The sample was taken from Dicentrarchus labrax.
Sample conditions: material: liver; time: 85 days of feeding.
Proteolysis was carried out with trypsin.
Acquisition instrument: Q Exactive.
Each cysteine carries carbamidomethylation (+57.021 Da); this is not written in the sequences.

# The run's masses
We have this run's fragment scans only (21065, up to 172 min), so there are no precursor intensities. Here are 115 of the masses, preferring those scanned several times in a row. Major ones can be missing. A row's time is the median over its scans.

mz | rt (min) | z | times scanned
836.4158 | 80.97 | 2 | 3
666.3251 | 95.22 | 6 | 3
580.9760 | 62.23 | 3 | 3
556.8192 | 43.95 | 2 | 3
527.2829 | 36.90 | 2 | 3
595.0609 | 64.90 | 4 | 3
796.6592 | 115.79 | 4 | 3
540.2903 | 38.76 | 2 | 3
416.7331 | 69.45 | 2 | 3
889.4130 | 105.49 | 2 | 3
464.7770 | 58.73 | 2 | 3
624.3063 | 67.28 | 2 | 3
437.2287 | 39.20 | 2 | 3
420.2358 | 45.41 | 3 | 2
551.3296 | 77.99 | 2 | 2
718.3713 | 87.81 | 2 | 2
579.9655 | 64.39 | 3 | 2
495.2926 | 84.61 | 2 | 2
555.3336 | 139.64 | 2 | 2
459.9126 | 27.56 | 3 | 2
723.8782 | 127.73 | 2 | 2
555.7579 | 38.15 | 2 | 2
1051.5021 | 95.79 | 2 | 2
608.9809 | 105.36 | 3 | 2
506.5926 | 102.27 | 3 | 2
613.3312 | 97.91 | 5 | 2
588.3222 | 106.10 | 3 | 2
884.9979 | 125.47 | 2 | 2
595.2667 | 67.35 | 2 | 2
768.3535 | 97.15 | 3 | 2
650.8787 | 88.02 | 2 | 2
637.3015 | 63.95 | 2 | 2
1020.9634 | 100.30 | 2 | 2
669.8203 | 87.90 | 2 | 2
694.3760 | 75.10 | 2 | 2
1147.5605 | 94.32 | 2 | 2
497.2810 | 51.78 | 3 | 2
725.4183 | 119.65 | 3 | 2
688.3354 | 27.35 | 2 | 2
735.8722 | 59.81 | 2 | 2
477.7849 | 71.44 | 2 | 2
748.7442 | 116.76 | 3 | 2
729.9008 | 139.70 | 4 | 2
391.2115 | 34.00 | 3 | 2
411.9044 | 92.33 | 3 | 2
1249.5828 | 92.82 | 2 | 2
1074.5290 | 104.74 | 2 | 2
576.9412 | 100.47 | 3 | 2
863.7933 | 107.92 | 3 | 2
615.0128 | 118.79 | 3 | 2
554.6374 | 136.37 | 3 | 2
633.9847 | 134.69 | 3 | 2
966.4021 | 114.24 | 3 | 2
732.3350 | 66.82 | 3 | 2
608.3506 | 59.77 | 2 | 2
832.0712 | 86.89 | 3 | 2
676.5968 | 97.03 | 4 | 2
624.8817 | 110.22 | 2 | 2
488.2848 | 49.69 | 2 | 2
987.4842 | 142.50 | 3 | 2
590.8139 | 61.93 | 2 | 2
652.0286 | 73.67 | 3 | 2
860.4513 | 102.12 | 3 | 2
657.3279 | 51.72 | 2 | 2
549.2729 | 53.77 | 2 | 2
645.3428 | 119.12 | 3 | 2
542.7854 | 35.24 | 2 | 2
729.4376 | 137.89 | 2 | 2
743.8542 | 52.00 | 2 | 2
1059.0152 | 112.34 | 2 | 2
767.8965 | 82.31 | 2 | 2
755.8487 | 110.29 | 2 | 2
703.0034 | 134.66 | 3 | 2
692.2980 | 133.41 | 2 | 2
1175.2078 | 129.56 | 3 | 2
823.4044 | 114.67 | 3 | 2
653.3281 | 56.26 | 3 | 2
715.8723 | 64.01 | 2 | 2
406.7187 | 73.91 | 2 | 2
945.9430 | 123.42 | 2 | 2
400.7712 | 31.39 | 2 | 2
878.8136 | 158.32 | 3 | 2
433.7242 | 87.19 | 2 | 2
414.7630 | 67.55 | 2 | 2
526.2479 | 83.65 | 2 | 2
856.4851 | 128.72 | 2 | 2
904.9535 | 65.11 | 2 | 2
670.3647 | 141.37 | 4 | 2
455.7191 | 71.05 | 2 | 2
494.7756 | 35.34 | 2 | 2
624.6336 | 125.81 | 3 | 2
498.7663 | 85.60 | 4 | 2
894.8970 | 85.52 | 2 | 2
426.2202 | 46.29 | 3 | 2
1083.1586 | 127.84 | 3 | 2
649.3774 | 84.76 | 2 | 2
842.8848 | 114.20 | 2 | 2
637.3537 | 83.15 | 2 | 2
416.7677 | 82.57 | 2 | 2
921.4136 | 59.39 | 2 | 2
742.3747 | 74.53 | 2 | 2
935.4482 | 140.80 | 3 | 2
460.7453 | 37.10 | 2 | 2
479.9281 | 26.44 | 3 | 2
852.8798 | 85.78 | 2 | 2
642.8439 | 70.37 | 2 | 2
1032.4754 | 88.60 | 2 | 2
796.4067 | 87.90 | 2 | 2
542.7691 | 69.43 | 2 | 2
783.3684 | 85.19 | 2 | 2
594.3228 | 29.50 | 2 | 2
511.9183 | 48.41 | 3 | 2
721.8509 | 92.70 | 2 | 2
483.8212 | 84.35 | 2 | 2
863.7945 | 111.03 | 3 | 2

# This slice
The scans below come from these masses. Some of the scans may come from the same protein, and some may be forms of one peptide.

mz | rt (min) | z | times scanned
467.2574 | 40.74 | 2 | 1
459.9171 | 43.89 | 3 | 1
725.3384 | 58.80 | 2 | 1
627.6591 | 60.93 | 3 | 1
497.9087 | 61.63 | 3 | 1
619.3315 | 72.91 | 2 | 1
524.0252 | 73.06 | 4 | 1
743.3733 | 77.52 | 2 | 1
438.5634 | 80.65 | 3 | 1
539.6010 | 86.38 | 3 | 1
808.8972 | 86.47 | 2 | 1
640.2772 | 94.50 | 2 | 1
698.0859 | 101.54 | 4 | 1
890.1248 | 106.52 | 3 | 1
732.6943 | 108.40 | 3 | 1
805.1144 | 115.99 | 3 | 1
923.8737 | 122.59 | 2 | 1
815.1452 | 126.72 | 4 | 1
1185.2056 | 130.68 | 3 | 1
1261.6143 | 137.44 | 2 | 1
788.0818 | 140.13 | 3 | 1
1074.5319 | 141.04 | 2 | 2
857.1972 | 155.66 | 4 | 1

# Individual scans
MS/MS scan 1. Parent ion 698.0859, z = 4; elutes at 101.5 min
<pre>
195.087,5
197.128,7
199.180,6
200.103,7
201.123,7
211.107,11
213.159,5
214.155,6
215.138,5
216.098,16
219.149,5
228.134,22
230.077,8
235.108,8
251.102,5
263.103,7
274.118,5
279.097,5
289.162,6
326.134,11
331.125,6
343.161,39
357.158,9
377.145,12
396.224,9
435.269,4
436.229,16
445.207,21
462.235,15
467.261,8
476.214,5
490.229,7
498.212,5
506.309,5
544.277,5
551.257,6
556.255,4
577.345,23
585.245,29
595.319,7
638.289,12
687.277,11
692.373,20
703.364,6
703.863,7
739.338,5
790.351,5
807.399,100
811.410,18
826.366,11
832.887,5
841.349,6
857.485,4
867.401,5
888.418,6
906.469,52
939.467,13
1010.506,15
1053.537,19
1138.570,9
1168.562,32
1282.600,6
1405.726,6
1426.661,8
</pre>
Marked peaks:
| m/z | ion |
|---|---|
| 289.162 | y3 +GGR |
| 436.229 | y4 +F |
| 551.257 | y5 +D |
| 638.289 | y6 +S |
| 739.338 | y7 +T |
| 826.366 | y8 +S |
| 888.418 | b8 |
| 1426.661 | b12 |
| 832.887 | b14++ +HT |
| 867.401 | b15-H2O++ |
| 219.149 | a2 |
Top hit: FVRPSADDFYLDHTSVLSTSDFGGR
Estimated probability: 90%
Other candidates: none

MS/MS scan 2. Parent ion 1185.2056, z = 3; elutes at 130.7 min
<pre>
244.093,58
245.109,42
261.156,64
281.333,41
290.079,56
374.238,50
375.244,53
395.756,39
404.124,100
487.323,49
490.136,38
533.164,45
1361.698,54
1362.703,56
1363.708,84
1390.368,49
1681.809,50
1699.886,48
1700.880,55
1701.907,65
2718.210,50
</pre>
Marked peaks:
| m/z | ion |
|---|---|
| 261.156 | y2 +NK |
| 374.238 | y3 +I |
| 487.323 | y4 +I |
| 1362.703 | y15 |
| 1699.886 | y18 +HSL |
| 244.093 | b2 +NE |
| 404.124 | b3 +C |
| 533.164 | b4 +E |
| 290.079 | internal EC |
| 1363.708 | y15 isotope |
| 1700.880 | y18 isotope |
Top hit: NECESCDCLQGFQLIHSLGGGTGSGMGTLIINK
Estimated probability: 90%
Other candidates: none

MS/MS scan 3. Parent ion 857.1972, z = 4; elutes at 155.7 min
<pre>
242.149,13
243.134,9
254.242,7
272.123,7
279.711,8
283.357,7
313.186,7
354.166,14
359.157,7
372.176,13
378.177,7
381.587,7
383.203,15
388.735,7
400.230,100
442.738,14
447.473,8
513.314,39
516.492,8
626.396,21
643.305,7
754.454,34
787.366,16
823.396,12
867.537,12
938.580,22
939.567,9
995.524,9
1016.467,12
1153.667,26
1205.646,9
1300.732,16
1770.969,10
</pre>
Marked peaks:
| m/z | ion |
|---|---|
| 400.230 | y3 +PQR |
| 513.314 | y4 +L |
| 626.396 | y5 +I |
| 754.454 | y6 +Q |
| 867.537 | y7 +I |
| 938.580 | y8 +A |
| 1153.667 | y10 +SQ |
| 1300.732 | y11 +F |
| 1205.646 | y22++ |
| 243.134 | b2 +EL |
| 372.176 | b3 +E |
| 787.366 | b7 |
| 1016.467 | b10 +SAA |
| 383.203 | y3-NH3 |
| 354.166 | b3-H2O |
| 242.149 | internal LQ |
| 272.123 | internal AAE |
| 313.186 | internal LQA |
| 359.157 | internal SAAE |
Top hit: ELEMQGVSAAEAGDLQAALQLFSQAIQILPQR
Estimated probability: 90%
Other candidates: none

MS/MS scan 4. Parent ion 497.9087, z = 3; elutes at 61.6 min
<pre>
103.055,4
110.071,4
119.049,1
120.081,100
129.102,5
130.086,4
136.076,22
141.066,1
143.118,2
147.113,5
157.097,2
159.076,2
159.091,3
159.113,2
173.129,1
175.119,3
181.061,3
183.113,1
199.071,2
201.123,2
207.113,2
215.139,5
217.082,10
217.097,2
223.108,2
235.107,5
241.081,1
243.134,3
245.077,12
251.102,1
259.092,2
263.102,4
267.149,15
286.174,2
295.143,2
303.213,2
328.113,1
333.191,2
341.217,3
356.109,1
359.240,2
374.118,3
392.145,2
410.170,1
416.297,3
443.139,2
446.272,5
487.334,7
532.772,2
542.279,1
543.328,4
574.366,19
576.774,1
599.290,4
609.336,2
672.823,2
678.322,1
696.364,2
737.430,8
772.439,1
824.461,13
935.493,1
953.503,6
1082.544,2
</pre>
Marked peaks:
| m/z | ion |
|---|---|
| 147.113 | y1 +K |
| 303.213 | y2 +R |
| 416.297 | y3 +L |
| 487.334 | y4 +A |
| 574.366 | y5 +S |
| 737.430 | y6 +Y |
| 824.461 | y7 +S |
| 953.503 | y8 +E |
| 1082.544 | y9 +E |
| 599.290 | y10++ +D |
| 672.823 | y11++ +F |
| 295.143 | b2 +FF |
| 410.170 | b3 +D |
| 129.102 | y1-H2O |
| 130.086 | y1-NH3 |
| 935.493 | y8-H2O |
| 532.772 | y9-H2O++ |
| 267.149 | a2 |
| 141.066 | internal SA-H2O |
| 159.076 | internal SA |
| 199.071 | internal ES-H2O |
| 217.082 | internal ES |
| 223.108 | internal SY-CO |
| 235.107 | internal FD-CO |
| 241.081 | internal EE-H2O |
| 245.077 | internal DE |
| 251.102 | internal SY |
| 259.092 | internal EE |
| 263.102 | internal FD |
| 356.109 | internal DEE-H2O |
| 374.118 | internal DEE |
| 392.145 | internal FDE |
| 120.081 | F immonium |
| 136.076 | Y immonium |
Top hit: FFDEESYSALRK
Estimated probability: 99%
Other candidates: none

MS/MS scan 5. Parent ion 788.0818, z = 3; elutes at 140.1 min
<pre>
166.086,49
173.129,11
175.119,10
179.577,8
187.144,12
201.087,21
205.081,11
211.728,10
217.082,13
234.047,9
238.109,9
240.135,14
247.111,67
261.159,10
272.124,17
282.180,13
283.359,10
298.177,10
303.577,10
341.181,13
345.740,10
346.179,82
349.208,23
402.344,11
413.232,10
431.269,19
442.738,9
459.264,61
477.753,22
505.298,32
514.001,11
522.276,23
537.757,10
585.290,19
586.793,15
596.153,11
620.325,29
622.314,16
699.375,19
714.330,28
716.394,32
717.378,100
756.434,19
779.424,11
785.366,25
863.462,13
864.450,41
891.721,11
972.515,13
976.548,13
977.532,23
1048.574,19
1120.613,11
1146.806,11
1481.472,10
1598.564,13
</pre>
Marked peaks:
| m/z | ion |
|---|---|
| 349.208 | y3 +TTK |
| 505.298 | y5 +GV |
| 620.325 | y6 +N(deam) |
| 717.378 | y7 +P |
| 864.450 | y8 +F |
| 977.532 | y9 +L |
| 1048.574 | y10 +A |
| 247.111 | b2 +VM(ox) |
| 346.179 | b3 +V |
| 459.264 | b4 +I |
| 756.434 | b7 +PSL |
| 972.515 | b9 +SE |
| 699.375 | y7-H2O |
| 282.180 | b3-CH4SO |
| 431.269 | a4 |
| 201.087 | internal EA |
| 217.082 | internal SE |
| 261.159 | internal LF |
| 272.124 | internal AEA |
| 298.177 | internal IPS |
| 585.290 | internal PSLSEA |
Top hit: VM(ox)VIPSLSEAEAAALFPN(deam)GVTTK
Estimated probability: 99%
Other candidates: none

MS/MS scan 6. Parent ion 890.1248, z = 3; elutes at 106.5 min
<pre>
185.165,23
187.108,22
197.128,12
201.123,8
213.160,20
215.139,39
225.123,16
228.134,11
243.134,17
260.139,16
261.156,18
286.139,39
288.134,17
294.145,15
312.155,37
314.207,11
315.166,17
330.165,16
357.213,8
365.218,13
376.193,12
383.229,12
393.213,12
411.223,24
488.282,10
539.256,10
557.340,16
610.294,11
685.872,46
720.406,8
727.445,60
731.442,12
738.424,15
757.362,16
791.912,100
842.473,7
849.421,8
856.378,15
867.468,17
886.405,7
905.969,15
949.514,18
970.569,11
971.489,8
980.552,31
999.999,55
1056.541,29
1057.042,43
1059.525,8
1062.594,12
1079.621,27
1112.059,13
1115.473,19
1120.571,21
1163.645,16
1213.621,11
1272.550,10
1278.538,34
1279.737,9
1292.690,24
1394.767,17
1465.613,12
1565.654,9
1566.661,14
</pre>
Marked peaks:
| m/z | ion |
|---|---|
| 557.340 | y5 |
| 727.445 | y7 +GL |
| 842.473 | y8 +D |
| 970.569 | y9 +K |
| 685.872 | y12++ +ERD |
| 791.912 | y14++ +PD |
| 849.421 | y15++ +D |
| 905.969 | y16++ +L |
| 971.489 | y17++ +M |
| 999.999 | y18++ +G |
| 1056.541 | y19++ +L |
| 1120.571 | y20++ +Q |
| 1213.621 | y22++ +SV |
| 243.134 | b2 +EL |
| 330.165 | b3 +S |
| 1112.059 | y20-NH3++ |
| 225.123 | b2-H2O |
| 312.155 | b3-H2O |
| 411.223 | b4-H2O |
| 215.139 | a2 |
| 187.108 | internal SV |
| 201.123 | internal LS |
| 228.134 | internal VQ |
| 315.166 | internal SVQ |
| 383.229 | internal PLTA |
| 1057.042 | y19++ isotope |
Top hit: ELSVQLGMLDPDERDKDGLPLTAR
Estimated probability: 99%
Other candidates: none
Apparently also in the isolation window: GLDVDSLVIEHIQVNK (2+), giving y2 261.156, b3 286.139, y4 488.282, y6 738.424, y7 867.468, y8 980.552, y9 1079.621, y11 1279.737, y12 1394.767

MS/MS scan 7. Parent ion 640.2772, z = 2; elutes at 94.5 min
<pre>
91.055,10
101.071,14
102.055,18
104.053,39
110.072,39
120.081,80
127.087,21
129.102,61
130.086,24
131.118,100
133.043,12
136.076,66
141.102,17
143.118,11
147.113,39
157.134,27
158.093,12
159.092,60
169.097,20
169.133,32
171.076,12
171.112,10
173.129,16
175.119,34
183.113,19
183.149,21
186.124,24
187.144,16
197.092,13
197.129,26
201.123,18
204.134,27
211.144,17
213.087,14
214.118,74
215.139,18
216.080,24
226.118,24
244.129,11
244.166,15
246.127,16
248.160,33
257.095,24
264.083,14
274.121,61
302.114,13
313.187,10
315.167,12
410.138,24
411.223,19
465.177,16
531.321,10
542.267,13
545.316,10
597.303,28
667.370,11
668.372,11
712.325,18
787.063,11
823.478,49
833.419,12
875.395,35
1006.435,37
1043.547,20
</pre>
Marked peaks: nothing assigned
Top hit: no peptide assigned

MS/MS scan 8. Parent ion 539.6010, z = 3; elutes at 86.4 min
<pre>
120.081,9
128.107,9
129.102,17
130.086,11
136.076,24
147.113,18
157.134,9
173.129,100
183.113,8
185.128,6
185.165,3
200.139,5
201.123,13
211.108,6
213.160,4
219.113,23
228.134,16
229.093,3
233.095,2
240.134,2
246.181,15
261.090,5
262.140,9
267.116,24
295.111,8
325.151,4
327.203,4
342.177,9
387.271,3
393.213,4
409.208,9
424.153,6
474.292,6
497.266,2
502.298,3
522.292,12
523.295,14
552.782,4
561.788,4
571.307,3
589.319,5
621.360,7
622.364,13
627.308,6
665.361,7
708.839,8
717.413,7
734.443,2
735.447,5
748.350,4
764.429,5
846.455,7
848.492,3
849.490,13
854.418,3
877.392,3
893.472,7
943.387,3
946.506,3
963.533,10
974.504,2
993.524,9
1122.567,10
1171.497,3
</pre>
Marked peaks:
| m/z | ion |
|---|---|
| 147.113 | y1 +K |
| 246.181 | y2 +V |
| 474.292 | y4 +VE |
| 589.319 | y5 +D |
| 717.413 | y6 +K |
| 846.455 | y7 +E |
| 993.524 | y8 +F |
| 497.266 | y8++ |
| 1122.567 | y9 +E |
| 561.788 | y9++ |
| 627.308 | y10++ +M |
| 708.839 | y11++ +Y |
| 201.123 | b2 +SI |
| 129.102 | y1-H2O |
| 130.086 | y1-NH3 |
| 571.307 | y5-H2O |
| 552.782 | y9-H2O++ |
| 183.113 | b2-H2O |
| 173.129 | a2 |
| 233.095 | internal ME-CO |
| 261.090 | internal ME |
| 267.116 | internal YM-CO |
| 295.111 | internal YM |
| 424.153 | internal YME |
| 120.081 | F immonium |
| 136.076 | Y immonium |
Top hit: SIYMEFEKDVEVK
Estimated probability: 99%
Other candidates: none
Apparently also in the isolation window: LNNLVLFDK (2+), giving b2 228.134, y2 262.140, b3 342.177, y3 409.208, y4 522.292, y5 621.360, y6 734.443, y7 848.492

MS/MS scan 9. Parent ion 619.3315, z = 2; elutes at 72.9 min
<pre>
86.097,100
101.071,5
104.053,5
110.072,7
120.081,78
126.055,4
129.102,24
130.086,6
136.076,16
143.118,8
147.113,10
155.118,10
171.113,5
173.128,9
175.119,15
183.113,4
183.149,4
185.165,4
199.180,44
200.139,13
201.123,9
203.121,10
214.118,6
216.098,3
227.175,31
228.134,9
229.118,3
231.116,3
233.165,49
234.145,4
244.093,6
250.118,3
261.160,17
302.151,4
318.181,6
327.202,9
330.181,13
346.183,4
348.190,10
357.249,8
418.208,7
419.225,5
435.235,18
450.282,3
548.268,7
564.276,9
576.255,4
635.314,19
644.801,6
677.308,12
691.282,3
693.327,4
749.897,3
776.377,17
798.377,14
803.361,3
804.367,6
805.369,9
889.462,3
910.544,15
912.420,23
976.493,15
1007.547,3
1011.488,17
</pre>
Marked peaks:
| m/z | ion |
|---|---|
| 175.119 | y1 +R |
| 435.235 | y3 +PY |
| 564.276 | y4 +E |
| 635.314 | y5 +A |
| 798.377 | y6 +Y |
| 912.420 | y7 +N |
| 1011.488 | y8 +V |
| 227.175 | b2 +LL |
| 418.208 | y3-NH3 |
| 199.180 | a2 |
| 327.202 | internal LVN |
| 86.097 | L/I immonium |
| 136.076 | Y immonium |
Top hit: LLVNYAEPYR
Estimated probability: 99%
Other candidates: none

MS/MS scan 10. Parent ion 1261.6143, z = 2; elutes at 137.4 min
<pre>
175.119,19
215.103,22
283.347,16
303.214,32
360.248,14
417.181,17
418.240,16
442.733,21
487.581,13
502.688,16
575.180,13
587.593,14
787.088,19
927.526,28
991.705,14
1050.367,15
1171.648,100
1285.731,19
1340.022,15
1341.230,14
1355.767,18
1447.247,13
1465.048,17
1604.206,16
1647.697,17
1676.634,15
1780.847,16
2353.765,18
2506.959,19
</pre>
Marked peaks:
| m/z | ion |
|---|---|
| 175.119 | y1 +R |
| 303.214 | y2 +K |
| 418.240 | y3 +D |
| 927.526 | y8 |
| 1171.648 | y10 +PF |
| 1355.767 | y12 +AL |
| 215.103 | b2 +DV |
| 417.181 | b4 +MA |
Top hit: DVMAFNSDAESALPFPIIADDKR
Estimated probability: 90%
Other candidates: none

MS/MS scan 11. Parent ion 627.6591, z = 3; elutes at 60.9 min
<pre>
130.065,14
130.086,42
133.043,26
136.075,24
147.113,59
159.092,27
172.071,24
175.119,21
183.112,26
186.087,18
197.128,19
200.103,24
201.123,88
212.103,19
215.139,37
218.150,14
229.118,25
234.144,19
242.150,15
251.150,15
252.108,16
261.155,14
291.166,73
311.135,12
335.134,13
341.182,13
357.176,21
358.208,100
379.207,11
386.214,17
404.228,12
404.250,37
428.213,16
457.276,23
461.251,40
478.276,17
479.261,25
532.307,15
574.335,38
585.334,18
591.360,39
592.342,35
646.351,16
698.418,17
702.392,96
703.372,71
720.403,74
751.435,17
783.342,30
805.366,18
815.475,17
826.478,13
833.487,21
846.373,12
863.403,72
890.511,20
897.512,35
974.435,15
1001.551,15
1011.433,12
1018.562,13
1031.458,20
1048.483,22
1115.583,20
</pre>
Marked peaks:
| m/z | ion |
|---|---|
| 147.113 | y1 +K |
| 234.144 | y2 +S |
| 291.166 | y3 +G |
| 404.250 | y4 +I |
| 532.307 | y5 +Q |
| 646.351 | y6 +N |
| 703.372 | y7 +G |
| 863.403 | y8 +C |
| 1048.483 | y10 +GQ |
| 479.261 | b4 |
| 592.342 | b5 +L |
| 720.403 | b6 +Q |
| 833.487 | b7 +I |
| 890.511 | b8 +G |
| 1018.562 | b9 +Q |
| 130.086 | y1-NH3 |
| 846.373 | y8-NH3 |
| 974.435 | y9-NH3 |
| 1031.458 | y10-NH3 |
| 461.251 | b4-H2O |
| 574.335 | b5-H2O |
| 702.392 | b6-H2O |
| 815.475 | b7-H2O |
| 215.139 | a2 |
| 172.071 | internal GN |
| 186.087 | internal GQ |
| 242.150 | internal LQ |
| 251.150 | internal HL |
| 379.207 | internal HLQ |
| 478.276 | internal VHLQ |
| 133.043 | C(cam) immonium |
Top hit: EIVHLQIGQCGNQIGSK
Estimated probability: 99%
Other candidates: none
Apparently also in the isolation window: DLQAQIQVPNK (2+), giving b2 229.118, y2 261.155, b3 357.176, y3 358.208, b4 428.213, y4 457.276, y5 585.334, y6 698.418, y7 826.478, y8 897.512

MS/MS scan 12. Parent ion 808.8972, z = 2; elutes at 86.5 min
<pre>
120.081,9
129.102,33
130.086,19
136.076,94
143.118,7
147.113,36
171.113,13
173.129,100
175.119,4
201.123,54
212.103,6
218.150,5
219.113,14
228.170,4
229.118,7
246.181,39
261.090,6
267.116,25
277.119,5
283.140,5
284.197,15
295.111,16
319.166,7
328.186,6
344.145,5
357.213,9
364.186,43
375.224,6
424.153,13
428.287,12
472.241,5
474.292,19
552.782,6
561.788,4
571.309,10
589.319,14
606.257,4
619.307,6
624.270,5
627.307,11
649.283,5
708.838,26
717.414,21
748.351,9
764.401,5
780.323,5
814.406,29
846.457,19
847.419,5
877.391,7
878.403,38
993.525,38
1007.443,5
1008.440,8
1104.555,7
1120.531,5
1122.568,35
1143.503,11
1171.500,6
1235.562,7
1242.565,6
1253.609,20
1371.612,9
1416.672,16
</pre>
The same neutral mass as scan 8, at another charge and at about the same time. Recurring here: that scan's y5, y6, y7, y8, y9, y9++, y10++ and y11++.
Marked peaks:
| m/z | ion |
|---|---|
| 147.113 | y1 +K |
| 246.181 | y2 +V |
| 375.224 | y3 +E |
| 474.292 | y4 +V |
| 589.319 | y5 +D |
| 717.414 | y6 +K |
| 846.457 | y7 +E |
| 993.525 | y8 +F |
| 1122.568 | y9 +E |
| 561.788 | y9++ |
| 1253.609 | y10 +M |
| 627.307 | y10++ |
| 1416.672 | y11 +Y |
| 708.838 | y11++ |
| 201.123 | b2 +SI |
| 364.186 | b3 +Y |
| 624.270 | b5 +ME |
| 1143.503 | b9 |
| 1242.565 | b10 +V |
| 1371.612 | b11 +E |
| 129.102 | y1-H2O |
| 130.086 | y1-NH3 |
| 228.170 | y2-H2O |
| 357.213 | y3-H2O |
| 571.309 | y5-H2O |
| 1104.555 | y9-H2O |
| 552.782 | y9-H2O++ |
| 606.257 | b5-H2O |
| 173.129 | a2 |
| 229.118 | internal VE |
| 261.090 | internal ME |
| 267.116 | internal YM-CO |
| 277.119 | internal EF |
| 295.111 | internal YM |
| 328.186 | internal VEV |
| 344.145 | internal DVE |
| 424.153 | internal YME |
| 472.241 | internal EKDV |
| 120.081 | F immonium |
| 136.076 | Y immonium |
Top hit: SIYMEFEKDVEVK
Estimated probability: 99%
Other candidates: none

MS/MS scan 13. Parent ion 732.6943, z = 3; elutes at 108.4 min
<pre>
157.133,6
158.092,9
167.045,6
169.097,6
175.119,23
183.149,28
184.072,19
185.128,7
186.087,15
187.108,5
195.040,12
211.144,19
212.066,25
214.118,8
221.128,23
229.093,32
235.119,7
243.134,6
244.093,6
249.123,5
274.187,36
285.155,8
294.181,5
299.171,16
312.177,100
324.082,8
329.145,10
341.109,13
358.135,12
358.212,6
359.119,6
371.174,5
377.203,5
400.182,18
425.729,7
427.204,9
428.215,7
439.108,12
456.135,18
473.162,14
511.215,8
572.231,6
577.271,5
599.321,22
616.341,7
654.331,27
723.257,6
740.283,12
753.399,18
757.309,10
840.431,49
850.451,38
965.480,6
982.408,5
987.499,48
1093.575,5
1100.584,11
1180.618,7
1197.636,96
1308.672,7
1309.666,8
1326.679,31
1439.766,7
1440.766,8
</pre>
Marked peaks:
| m/z | ion |
|---|---|
| 175.119 | y1 +R |
| 312.177 | y2 +H |
| 427.204 | y3 +D |
| 654.331 | y5 +NI |
| 753.399 | y6 +V |
| 377.203 | y6++ |
| 840.431 | y7 +S |
| 987.499 | y8 +F |
| 1100.584 | y9 +L |
| 1197.636 | y10 +P |
| 599.321 | y10++ |
| 1326.679 | y11 +E |
| 1439.766 | y12 +I |
| 229.093 | b2 +NN |
| 358.135 | b3 +E |
| 473.162 | b4 +D |
| 572.231 | b5 +V |
| 757.309 | b7 +NA |
| 158.092 | y1-NH3 |
| 1180.618 | y10-NH3 |
| 1308.672 | y11-H2O |
| 212.066 | b2-NH3 |
| 341.109 | b3-NH3 |
| 456.135 | b4-NH3 |
| 740.283 | b7-NH3 |
| 982.408 | b9-NH3 |
| 157.133 | internal AI-CO |
| 169.097 | internal SV-H2O |
| 183.149 | internal PL-CO |
| 185.128 | internal AI |
| 186.087 | internal NA |
| 187.108 | internal SV |
| 211.144 | internal PL |
| 214.118 | internal VN |
| 243.134 | internal IE |
| 244.093 | internal NE |
| 285.155 | internal VNA |
| 299.171 | internal NAI |
| 329.145 | internal DVN |
| 358.212 | internal PLF |
| 359.119 | internal NED |
| 400.182 | internal DVNA |
| 428.215 | internal NAIE |
| 1309.666 | y11-H2O isotope |
| 1440.766 | y12 isotope |
Top hit: NNEDVNAIEPLFSVNIDHR
Estimated probability: 99%
Other candidates: none

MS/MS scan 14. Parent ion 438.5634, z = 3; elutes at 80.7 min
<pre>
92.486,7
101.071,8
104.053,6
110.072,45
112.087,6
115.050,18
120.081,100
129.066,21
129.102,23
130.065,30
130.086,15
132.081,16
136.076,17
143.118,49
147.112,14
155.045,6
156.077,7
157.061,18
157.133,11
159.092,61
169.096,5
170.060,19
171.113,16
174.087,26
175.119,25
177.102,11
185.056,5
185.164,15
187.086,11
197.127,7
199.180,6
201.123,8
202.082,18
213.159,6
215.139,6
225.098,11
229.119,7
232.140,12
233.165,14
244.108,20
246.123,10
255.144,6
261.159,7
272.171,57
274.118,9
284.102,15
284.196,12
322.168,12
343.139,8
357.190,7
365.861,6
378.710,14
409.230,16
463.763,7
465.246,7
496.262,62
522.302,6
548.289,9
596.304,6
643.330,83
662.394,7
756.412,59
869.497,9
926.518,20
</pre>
Marked peaks:
| m/z | ion |
|---|---|
| 175.119 | y1 +R |
| 272.171 | y2 +P |
| 409.230 | y3 +H |
| 496.262 | y4 +S |
| 643.330 | y5 +F |
| 322.168 | y5++ |
| 756.412 | y6 +L |
| 378.710 | y6++ |
| 869.497 | y7 +I |
| 926.518 | y8 +G |
| 463.763 | y8++ |
| 202.082 | b2 +NS |
| 255.144 | y2-NH3 |
| 548.289 | y9-NH3++ |
| 185.056 | b2-NH3 |
| 174.087 | a2 |
| 143.118 | internal GI-CO |
| 171.113 | internal GI |
| 225.098 | internal SH |
| 233.165 | internal LF-CO |
| 244.108 | internal WG |
| 246.123 | internal SW-CO |
| 261.159 | internal LF |
| 274.118 | internal SW |
| 284.196 | internal GIL |
| 357.190 | internal WGI |
| 110.072 | H immonium |
| 112.087 | R-NH3 immonium |
| 120.081 | F immonium |
| 159.092 | W immonium |
Top hit: NSWGILFSHPR
Estimated probability: 99%
Other candidates: none

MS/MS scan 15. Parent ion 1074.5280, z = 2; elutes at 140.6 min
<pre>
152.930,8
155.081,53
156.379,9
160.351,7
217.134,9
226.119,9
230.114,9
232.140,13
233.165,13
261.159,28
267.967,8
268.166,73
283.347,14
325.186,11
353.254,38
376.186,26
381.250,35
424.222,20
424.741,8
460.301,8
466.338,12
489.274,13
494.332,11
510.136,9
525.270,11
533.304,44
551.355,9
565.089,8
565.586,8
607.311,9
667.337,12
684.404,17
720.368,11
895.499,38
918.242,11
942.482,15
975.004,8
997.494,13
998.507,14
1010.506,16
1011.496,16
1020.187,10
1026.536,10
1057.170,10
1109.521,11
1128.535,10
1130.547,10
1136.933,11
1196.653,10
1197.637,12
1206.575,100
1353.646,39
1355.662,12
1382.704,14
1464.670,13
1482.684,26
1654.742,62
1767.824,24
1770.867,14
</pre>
Marked peaks:
| m/z | ion |
|---|---|
| 232.140 | y2 +GR |
| 533.304 | y5 +TTV |
| 1109.521 | y10 |
| 1206.575 | y11 +P |
| 1353.646 | y12 +F |
| 1482.684 | y13 +E |
| 1654.742 | y15 +GD |
| 1767.824 | y16 +L |
| 997.494 | y18++ +LL |
| 155.081 | b2 +PG |
| 268.166 | b3 +L |
| 381.250 | b4 +L |
| 494.332 | b5 +L |
| 551.355 | b6 +G |
| 1464.670 | y13-H2O |
| 353.254 | a4 |
| 466.338 | a5 |
Top hit: PGLLLGDEFPNFEADTTVGR
Estimated probability: 90%
Other candidates: none

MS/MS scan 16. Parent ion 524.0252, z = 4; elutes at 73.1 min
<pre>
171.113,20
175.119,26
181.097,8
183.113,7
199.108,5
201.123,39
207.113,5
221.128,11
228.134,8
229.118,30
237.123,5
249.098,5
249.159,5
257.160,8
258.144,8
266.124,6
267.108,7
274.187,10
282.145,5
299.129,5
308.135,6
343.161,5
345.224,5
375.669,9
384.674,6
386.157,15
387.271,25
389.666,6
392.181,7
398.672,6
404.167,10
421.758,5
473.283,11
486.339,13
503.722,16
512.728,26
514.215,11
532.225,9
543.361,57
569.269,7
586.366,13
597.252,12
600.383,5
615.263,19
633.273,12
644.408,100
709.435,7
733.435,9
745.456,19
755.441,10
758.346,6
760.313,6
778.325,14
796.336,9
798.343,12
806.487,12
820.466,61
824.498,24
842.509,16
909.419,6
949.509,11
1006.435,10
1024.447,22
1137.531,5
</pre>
Marked peaks:
| m/z | ion |
|---|---|
| 175.119 | y1 +R |
| 274.187 | y2 +V |
| 387.271 | y3 +I |
| 486.339 | y4 +V |
| 543.361 | y5 +G |
| 644.408 | y6 +T |
| 745.456 | y7 +T |
| 842.509 | y8 +P |
| 421.758 | y8++ |
| 267.108 | b2 +EH |
| 404.167 | b3 +H |
| 532.225 | b4 +Q |
| 633.273 | b5 +T |
| 796.336 | b6 +Y |
| 398.672 | b6++ |
| 909.419 | b7 +L |
| 1024.447 | b8 +D |
| 512.728 | b8++ |
| 1137.531 | b9 +L |
| 569.269 | b9++ |
| 257.160 | y2-NH3 |
| 824.498 | y8-H2O |
| 249.098 | b2-H2O |
| 386.157 | b3-H2O |
| 514.215 | b4-H2O |
| 615.263 | b5-H2O |
| 308.135 | b5-H2O++ |
| 778.325 | b6-H2O |
| 389.666 | b6-H2O++ |
| 1006.435 | b8-H2O |
| 503.722 | b8-H2O++ |
| 171.113 | internal PT-CO |
| 181.097 | internal PT-H2O |
| 199.108 | internal PT |
| 201.123 | internal LD-CO |
| 228.134 | internal LN |
| 229.118 | internal LD |
| 258.144 | internal TGV |
| 266.124 | internal HQ |
| 343.161 | internal DLN |
| 392.181 | internal YLD |
Top hit: EHHQTYLDLNPTTGVIVR
Estimated probability: 99%
Other candidates: none

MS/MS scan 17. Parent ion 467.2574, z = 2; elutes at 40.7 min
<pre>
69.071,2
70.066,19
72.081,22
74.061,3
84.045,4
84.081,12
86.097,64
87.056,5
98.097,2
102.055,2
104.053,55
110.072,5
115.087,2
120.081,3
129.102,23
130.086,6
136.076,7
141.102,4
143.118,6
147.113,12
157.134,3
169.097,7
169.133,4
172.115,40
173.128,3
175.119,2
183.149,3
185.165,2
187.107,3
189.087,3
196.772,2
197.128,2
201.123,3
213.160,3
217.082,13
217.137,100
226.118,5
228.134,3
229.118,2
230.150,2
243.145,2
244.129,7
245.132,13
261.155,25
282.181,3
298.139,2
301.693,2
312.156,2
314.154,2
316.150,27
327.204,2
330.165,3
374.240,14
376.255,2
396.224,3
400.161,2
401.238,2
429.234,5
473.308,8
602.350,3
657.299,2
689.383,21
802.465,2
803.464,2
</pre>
Marked peaks:
| m/z | ion |
|---|---|
| 147.113 | y1 +K |
| 261.155 | y2 +N |
| 374.240 | y3 +I |
| 473.308 | y4 +V |
| 602.350 | y5 +E |
| 689.383 | y6 +S |
| 802.465 | y7 +L |
| 245.132 | b2 +ML |
| 129.102 | y1-H2O |
| 130.086 | y1-NH3 |
| 243.145 | y2-H2O |
| 244.129 | y2-NH3 |
| 314.154 | b3-H2O |
| 217.137 | a2 |
| 173.128 | internal LS-CO |
| 185.165 | internal VI-CO |
| 189.087 | internal SE-CO |
| 201.123 | internal LS |
| 213.160 | internal VI |
| 217.082 | internal SE |
| 228.134 | internal IN |
| 229.118 | internal EV |
| 298.139 | internal SEV-H2O |
| 312.156 | internal LSE-H2O |
| 316.150 | internal SEV |
| 327.204 | internal VIN |
| 330.165 | internal LSE |
| 429.234 | internal LSEV |
| 72.081 | V immonium |
| 84.045 | E-H2O immonium |
| 84.081 | K-NH3 immonium |
| 86.097 | L/I immonium |
| 87.056 | N immonium |
| 102.055 | E immonium |
| 104.053 | M immonium |
Top hit: MLSEVINK
Estimated probability: 99%
Other candidates: none

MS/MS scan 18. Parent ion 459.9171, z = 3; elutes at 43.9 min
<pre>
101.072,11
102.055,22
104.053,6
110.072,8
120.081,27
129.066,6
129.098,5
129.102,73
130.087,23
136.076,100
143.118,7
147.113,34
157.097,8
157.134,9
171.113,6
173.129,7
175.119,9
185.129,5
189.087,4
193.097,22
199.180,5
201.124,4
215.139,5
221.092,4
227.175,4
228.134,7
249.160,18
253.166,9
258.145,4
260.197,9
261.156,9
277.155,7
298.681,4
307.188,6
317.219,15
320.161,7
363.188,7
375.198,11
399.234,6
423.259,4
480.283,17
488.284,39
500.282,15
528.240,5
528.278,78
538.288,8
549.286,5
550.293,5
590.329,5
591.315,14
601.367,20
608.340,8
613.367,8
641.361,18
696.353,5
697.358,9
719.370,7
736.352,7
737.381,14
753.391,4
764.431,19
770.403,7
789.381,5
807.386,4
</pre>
Marked peaks:
| m/z | ion |
|---|---|
| 147.113 | y1 +K |
| 260.197 | y2 +I |
| 317.219 | y3 +G |
| 480.283 | y4 +Y |
| 608.340 | y5 +Q |
| 737.381 | y6 +E |
| 399.234 | b3 +IRE |
| 528.278 | b4 +E |
| 641.361 | b5 +I |
| 770.403 | b6 +E |
| 129.102 | y1-H2O |
| 130.087 | y1-NH3 |
| 591.315 | y5-NH3 |
| 719.370 | y6-H2O |
| 253.166 | b2-NH3 |
| 500.282 | a4 |
| 613.367 | a5 |
| 143.118 | internal GI-CO |
| 171.113 | internal GI |
| 193.097 | internal YG-CO |
| 221.092 | internal YG |
| 101.072 | Q immonium |
| 102.055 | E immonium |
| 136.076 | Y immonium |
Top hit: IREEIEQYGIK
Estimated probability: 99%
Other candidates: none

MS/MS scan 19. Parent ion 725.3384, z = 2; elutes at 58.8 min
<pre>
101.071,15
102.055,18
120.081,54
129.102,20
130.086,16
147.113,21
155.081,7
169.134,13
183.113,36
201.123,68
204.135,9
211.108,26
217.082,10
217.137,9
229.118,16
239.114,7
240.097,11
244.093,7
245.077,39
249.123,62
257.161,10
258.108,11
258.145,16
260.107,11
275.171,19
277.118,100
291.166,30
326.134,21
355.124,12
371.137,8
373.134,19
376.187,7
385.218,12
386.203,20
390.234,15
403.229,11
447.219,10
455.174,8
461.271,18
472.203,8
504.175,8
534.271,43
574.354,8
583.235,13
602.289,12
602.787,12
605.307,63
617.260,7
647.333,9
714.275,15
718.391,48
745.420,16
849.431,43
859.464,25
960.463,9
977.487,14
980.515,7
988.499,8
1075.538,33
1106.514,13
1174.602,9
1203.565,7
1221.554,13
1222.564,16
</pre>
Marked peaks:
| m/z | ion |
|---|---|
| 147.113 | y1 +K |
| 275.171 | y2 +Q |
| 403.229 | y3 +Q |
| 534.271 | y4 +M |
| 605.307 | y5 +A |
| 718.391 | y6 +L |
| 849.431 | y7 +M |
| 977.487 | y8 +Q |
| 1221.554 | y10 +DE |
| 229.118 | b2 +EV |
| 129.102 | y1-H2O |
| 130.086 | y1-NH3 |
| 257.161 | y2-H2O |
| 258.145 | y2-NH3 |
| 385.218 | y3-H2O |
| 386.203 | y3-NH3 |
| 960.463 | y8-NH3 |
| 211.108 | b2-H2O |
| 326.134 | b3-H2O |
| 455.174 | b4-H2O |
| 583.235 | b5-H2O |
| 714.275 | b6-H2O |
| 102.055 | a1 |
| 201.123 | a2 |
| 217.082 | internal DE-CO |
| 240.097 | internal EQ-H2O |
| 245.077 | internal DE |
| 258.108 | internal EQ |
| 260.107 | internal QM |
| 355.124 | internal DEQ-H2O |
| 373.134 | internal DEQ |
| 472.203 | internal VDEQ |
| 504.175 | internal DEQM |
| 101.071 | Q immonium |
| 1222.564 | y10 isotope |
Top hit: EVDEQMLAMQQK
Estimated probability: 99%
Other candidates: none
Apparently also in the isolation window: FEVSENGNLAVSGK (2+), giving y2 204.135, b2 277.118, y3 291.166, b3 376.187, y4 390.234, y5 461.271, y6 574.354, y8 745.420, y9 859.464, y10 988.499, y11 1075.538, y12 1174.602

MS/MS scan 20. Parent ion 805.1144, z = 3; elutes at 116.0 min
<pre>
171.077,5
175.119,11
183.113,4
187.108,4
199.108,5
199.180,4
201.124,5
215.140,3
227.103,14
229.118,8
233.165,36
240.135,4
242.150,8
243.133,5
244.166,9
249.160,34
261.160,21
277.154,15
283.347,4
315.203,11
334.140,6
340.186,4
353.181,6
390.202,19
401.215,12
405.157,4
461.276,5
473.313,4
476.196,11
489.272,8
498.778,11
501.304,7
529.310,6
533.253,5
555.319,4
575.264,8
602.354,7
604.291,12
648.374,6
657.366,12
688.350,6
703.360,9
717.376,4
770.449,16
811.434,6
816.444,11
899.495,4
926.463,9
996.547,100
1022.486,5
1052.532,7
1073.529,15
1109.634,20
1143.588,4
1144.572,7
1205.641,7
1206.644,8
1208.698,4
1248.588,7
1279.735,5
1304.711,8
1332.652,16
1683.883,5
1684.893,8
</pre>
Marked peaks:
| m/z | ion |
|---|---|
| 175.119 | y1 +R |
| 401.215 | y3 +PE |
| 529.310 | y4 +K |
| 657.366 | y5 +Q |
| 770.449 | y6 +I |
| 899.495 | y7 +E |
| 996.547 | y8 +P |
| 498.778 | y8++ |
| 1109.634 | y9 +L |
| 555.319 | y9++ |
| 1208.698 | y10 +V |
| 1279.735 | y11 +A |
| 1683.883 | y14 +PFC |
| 261.160 | b2 +FL |
| 390.202 | b3 +E |
| 489.272 | b4 +V |
| 602.354 | b5 +I |
| 1205.641 | b10 |
| 1304.711 | b11 +V |
| 233.165 | a2 |
| 461.276 | a4 |
| 199.108 | internal PE-CO |
| 201.124 | internal EV-CO |
| 215.140 | internal LE-CO |
| 227.103 | internal PE |
| 229.118 | internal EV |
| 242.150 | internal IQ |
| 243.133 | internal LE |
| 340.186 | internal LPE |
| 405.157 | internal PFC |
| 476.196 | internal PFCA |
| 533.253 | internal KPFC |
| 575.264 | internal PFCAV |
| 688.350 | internal PFCAVL |
| 1206.644 | b10 isotope |
| 1684.893 | y14 isotope |
Top hit: FLEVIKPFCAVLPEIQKPER
Estimated probability: 99%
Other candidates: none

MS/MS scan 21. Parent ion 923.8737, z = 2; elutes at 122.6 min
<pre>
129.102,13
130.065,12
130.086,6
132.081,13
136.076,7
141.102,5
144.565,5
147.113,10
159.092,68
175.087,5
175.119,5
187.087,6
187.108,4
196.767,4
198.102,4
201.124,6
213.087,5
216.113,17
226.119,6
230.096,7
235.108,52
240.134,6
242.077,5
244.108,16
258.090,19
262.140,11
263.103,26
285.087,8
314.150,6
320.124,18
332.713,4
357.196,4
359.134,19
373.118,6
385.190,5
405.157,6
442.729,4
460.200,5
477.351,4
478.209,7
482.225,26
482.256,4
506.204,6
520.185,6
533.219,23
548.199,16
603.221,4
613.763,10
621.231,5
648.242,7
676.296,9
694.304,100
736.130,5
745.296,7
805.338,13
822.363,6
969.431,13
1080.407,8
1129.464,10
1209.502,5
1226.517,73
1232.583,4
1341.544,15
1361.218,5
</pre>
Marked peaks:
| m/z | ion |
|---|---|
| 147.113 | y1 +K |
| 262.140 | y2 +D |
| 482.225 | y4 +GY |
| 694.304 | y6 +PD |
| 822.363 | y7 +Q |
| 969.431 | y8 +F |
| 1129.464 | y9 +C |
| 1226.517 | y10 +P |
| 613.763 | y10++ |
| 1341.544 | y11 +D |
| 263.103 | b2 +DF |
| 320.124 | b3 +G |
| 506.204 | b4 +W |
| 621.231 | b5 +D |
| 129.102 | y1-H2O |
| 130.086 | y1-NH3 |
| 676.296 | y6-H2O |
| 805.338 | y7-NH3 |
| 603.221 | b5-H2O |
| 235.108 | a2 |
| 478.209 | a4 |
| 213.087 | internal DP |
| 216.113 | internal GW-CO |
| 226.119 | internal QP |
| 230.096 | internal PC-CO |
| 244.108 | internal GW |
| 258.090 | internal PC |
| 359.134 | internal GWD |
| 373.118 | internal DPC |
| 405.157 | internal PCF |
| 520.185 | internal DPCF |
| 533.219 | internal PCFQ |
| 548.199 | internal PDGYD |
| 745.296 | internal PCFQPD |
| 136.076 | Y immonium |
| 159.092 | W immonium |
Top hit: DFGWDPCFQPDGYDK
Estimated probability: 99%
Other candidates: none

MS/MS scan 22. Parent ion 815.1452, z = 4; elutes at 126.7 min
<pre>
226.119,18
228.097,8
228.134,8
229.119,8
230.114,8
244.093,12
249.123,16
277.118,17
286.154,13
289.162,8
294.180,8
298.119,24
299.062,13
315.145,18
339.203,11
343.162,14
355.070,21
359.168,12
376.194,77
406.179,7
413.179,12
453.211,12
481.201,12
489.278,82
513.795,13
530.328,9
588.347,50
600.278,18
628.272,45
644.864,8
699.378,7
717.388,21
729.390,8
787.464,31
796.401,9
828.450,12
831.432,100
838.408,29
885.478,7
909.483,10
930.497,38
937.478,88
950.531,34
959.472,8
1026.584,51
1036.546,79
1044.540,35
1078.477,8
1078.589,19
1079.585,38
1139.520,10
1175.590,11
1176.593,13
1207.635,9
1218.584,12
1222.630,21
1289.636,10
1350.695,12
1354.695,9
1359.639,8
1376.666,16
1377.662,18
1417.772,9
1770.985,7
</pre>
Marked peaks:
| m/z | ion |
|---|---|
| 289.162 | y2 +NR |
| 376.194 | y3 +S |
| 489.278 | y4 +I |
| 588.347 | y5 +V |
| 717.388 | y6 +E |
| 831.432 | y7 +N |
| 930.497 | y8 +V |
| 1044.540 | y9 +N |
| 1175.590 | y10 +M |
| 1289.636 | y11 +N |
| 1376.666 | y12 +S |
| 229.119 | b2 +LD |
| 481.201 | b4 +DH |
| 628.272 | b5 +F |
| 838.408 | b7 +PL |
| 937.478 | b8 +V |
| 1036.546 | b9 +V |
| 1222.630 | b10 +W |
| 1350.695 | b11 +Q |
| 359.168 | y3-NH3 |
| 699.378 | y6-H2O |
| 1359.639 | y12-NH3 |
| 453.211 | a4 |
| 600.278 | a5 |
| 909.483 | a8 |
| 230.114 | internal QT |
| 244.093 | internal NE |
| 286.154 | internal VW |
| 315.145 | internal WQ |
| 343.162 | internal VNE |
| 1176.593 | y10 isotope |
| 1377.662 | y12 isotope |
Top hit: LDDHFPLVVWQTGSGTQSNMNVNEVISNR
Estimated probability: 99%
Other candidates: none

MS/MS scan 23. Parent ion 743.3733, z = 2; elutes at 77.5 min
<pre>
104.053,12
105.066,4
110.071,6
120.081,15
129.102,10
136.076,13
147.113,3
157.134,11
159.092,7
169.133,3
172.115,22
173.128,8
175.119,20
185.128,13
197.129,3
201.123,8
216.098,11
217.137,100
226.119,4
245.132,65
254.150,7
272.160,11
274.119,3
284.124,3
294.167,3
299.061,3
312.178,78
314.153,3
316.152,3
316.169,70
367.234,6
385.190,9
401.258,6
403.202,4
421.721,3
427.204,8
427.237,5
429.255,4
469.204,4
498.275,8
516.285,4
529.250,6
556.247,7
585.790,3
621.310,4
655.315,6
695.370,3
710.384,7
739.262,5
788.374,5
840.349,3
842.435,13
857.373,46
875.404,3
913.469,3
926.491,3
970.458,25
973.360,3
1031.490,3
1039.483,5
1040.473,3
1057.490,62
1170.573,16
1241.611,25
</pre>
Marked peaks:
| m/z | ion |
|---|---|
| 175.119 | y1 +R |
| 312.178 | y2 +H |
| 427.204 | y3 +D |
| 556.247 | y4 +E |
| 655.315 | y5 +V |
| 857.373 | y7 +DS |
| 970.458 | y8 +I |
| 1057.490 | y9 +S |
| 529.250 | y9++ |
| 1170.573 | y10 +L |
| 585.790 | y10++ |
| 1241.611 | y11 +A |
| 621.310 | y11++ |
| 245.132 | b2 +MI |
| 316.169 | b3 +A |
| 429.255 | b4 +L |
| 516.285 | b5 +S |
| 294.167 | y2-H2O |
| 840.349 | y7-NH3 |
| 1039.483 | y9-H2O |
| 1040.473 | y9-NH3 |
| 498.275 | b5-H2O |
| 217.137 | a2 |
| 401.258 | a4 |
| 157.134 | internal IA-CO |
| 173.128 | internal LS-CO |
| 185.128 | internal IA |
| 201.123 | internal LS |
| 254.150 | internal ALS-H2O |
| 272.160 | internal ALS |
| 316.152 | internal SID |
| 104.053 | M immonium |
| 110.071 | H immonium |
Top hit: MIALSIDSVEDHR
Estimated probability: 99%
Other candidates: none

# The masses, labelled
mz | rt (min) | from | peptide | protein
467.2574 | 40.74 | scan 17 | MLSEVINK | ttc36
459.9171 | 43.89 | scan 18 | IREEIEQYGIK | Septin-type G domain-containing protein (A0A8C4GKX8)
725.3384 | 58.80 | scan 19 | EVDEQMLAMQQK | TUB
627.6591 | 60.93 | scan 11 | EIVHLQIGQCGNQIGSK | TUB
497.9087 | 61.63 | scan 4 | FFDEESYSALRK | Translocon-associated protein subunit delta (A0A8C4I5K4)
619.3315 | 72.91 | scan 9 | LLVNYAEPYR | galcb
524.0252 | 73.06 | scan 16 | EHHQTYLDLNPTTGVIVR | Lysosome membrane protein 2 (A0A8C4F2D3)
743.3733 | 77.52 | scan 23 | MIALSIDSVEDHR | prdx6
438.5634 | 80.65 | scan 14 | NSWGILFSHPR | prdx6
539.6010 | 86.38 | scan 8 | SIYMEFEKDVEVK | Lysosome membrane protein 2 (A0A8C4F2D3)
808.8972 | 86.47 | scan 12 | SIYMEFEKDVEVK | Lysosome membrane protein 2 (A0A8C4F2D3)
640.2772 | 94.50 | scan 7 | no label | -
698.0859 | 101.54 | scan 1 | FVRPSADDFYLDHTSVLSTSDFGGR | arhgap35a
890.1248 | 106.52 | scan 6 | ELSVQLGMLDPDERDKDGLPLTAR | prdx6
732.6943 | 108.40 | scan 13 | NNEDVNAIEPLFSVNIDHR | Translocon-associated protein subunit delta (A0A8C4I5K4)
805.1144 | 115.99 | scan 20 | FLEVIKPFCAVLPEIQKPER | SEC61AL1
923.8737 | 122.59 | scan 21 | DFGWDPCFQPDGYDK | ITPA
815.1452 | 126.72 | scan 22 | LDDHFPLVVWQTGSGTQSNMNVNEVISNR | Fumarate hydratase, mitochondrial (A0A8P4K5Y6)
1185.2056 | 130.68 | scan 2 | NECESCDCLQGFQLIHSLGGGTGSGMGTLIINK | TUB
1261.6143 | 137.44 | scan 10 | DVMAFNSDAESALPFPIIADDKR | prdx6
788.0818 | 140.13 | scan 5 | VM(ox)VIPSLSEAEAAALFPN(deam)GVTTK | prdx6
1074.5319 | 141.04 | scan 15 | PGLLLGDEFPNFEADTTVGR | prdx6
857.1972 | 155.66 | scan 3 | ELEMQGVSAAEAGDLQAALQLFSQAIQILPQR | ttc36

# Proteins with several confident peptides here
- Scans 2, 11 and 19: 3 peptides of Tubulin beta chain (TUB, E6ZF69). These scans cover residues 3-19, 122-154 and 325-336 of its 471 residues.
- Scans 3 and 17: 2 peptides of Tetratricopeptide repeat protein 36 (ttc36, A0A8C4DHZ3). These scans cover residues 49-80 and 170-177 of its 188 residues.
- Scans 4 and 13: 2 peptides of Translocon-associated protein subunit delta (A0A8C4I5K4). These scans cover residues 101-112 and 116-134 of its 168 residues.
- Scans 5, 6, 10, 14, 15 and 23: 6 peptides of Peroxiredoxin-6 (prdx6, A0A8P4KPD6). These scans cover residues 2-21, 30-40, 67-79, 84-130 and 185-207 of its 221 residues.
- Scans 8, 12 and 16: 2 peptides of Lysosome membrane protein 2 (LOC127370461, A0A8C4F2D3). These scans cover residues 279-291 and 367-384 of its 520 residues.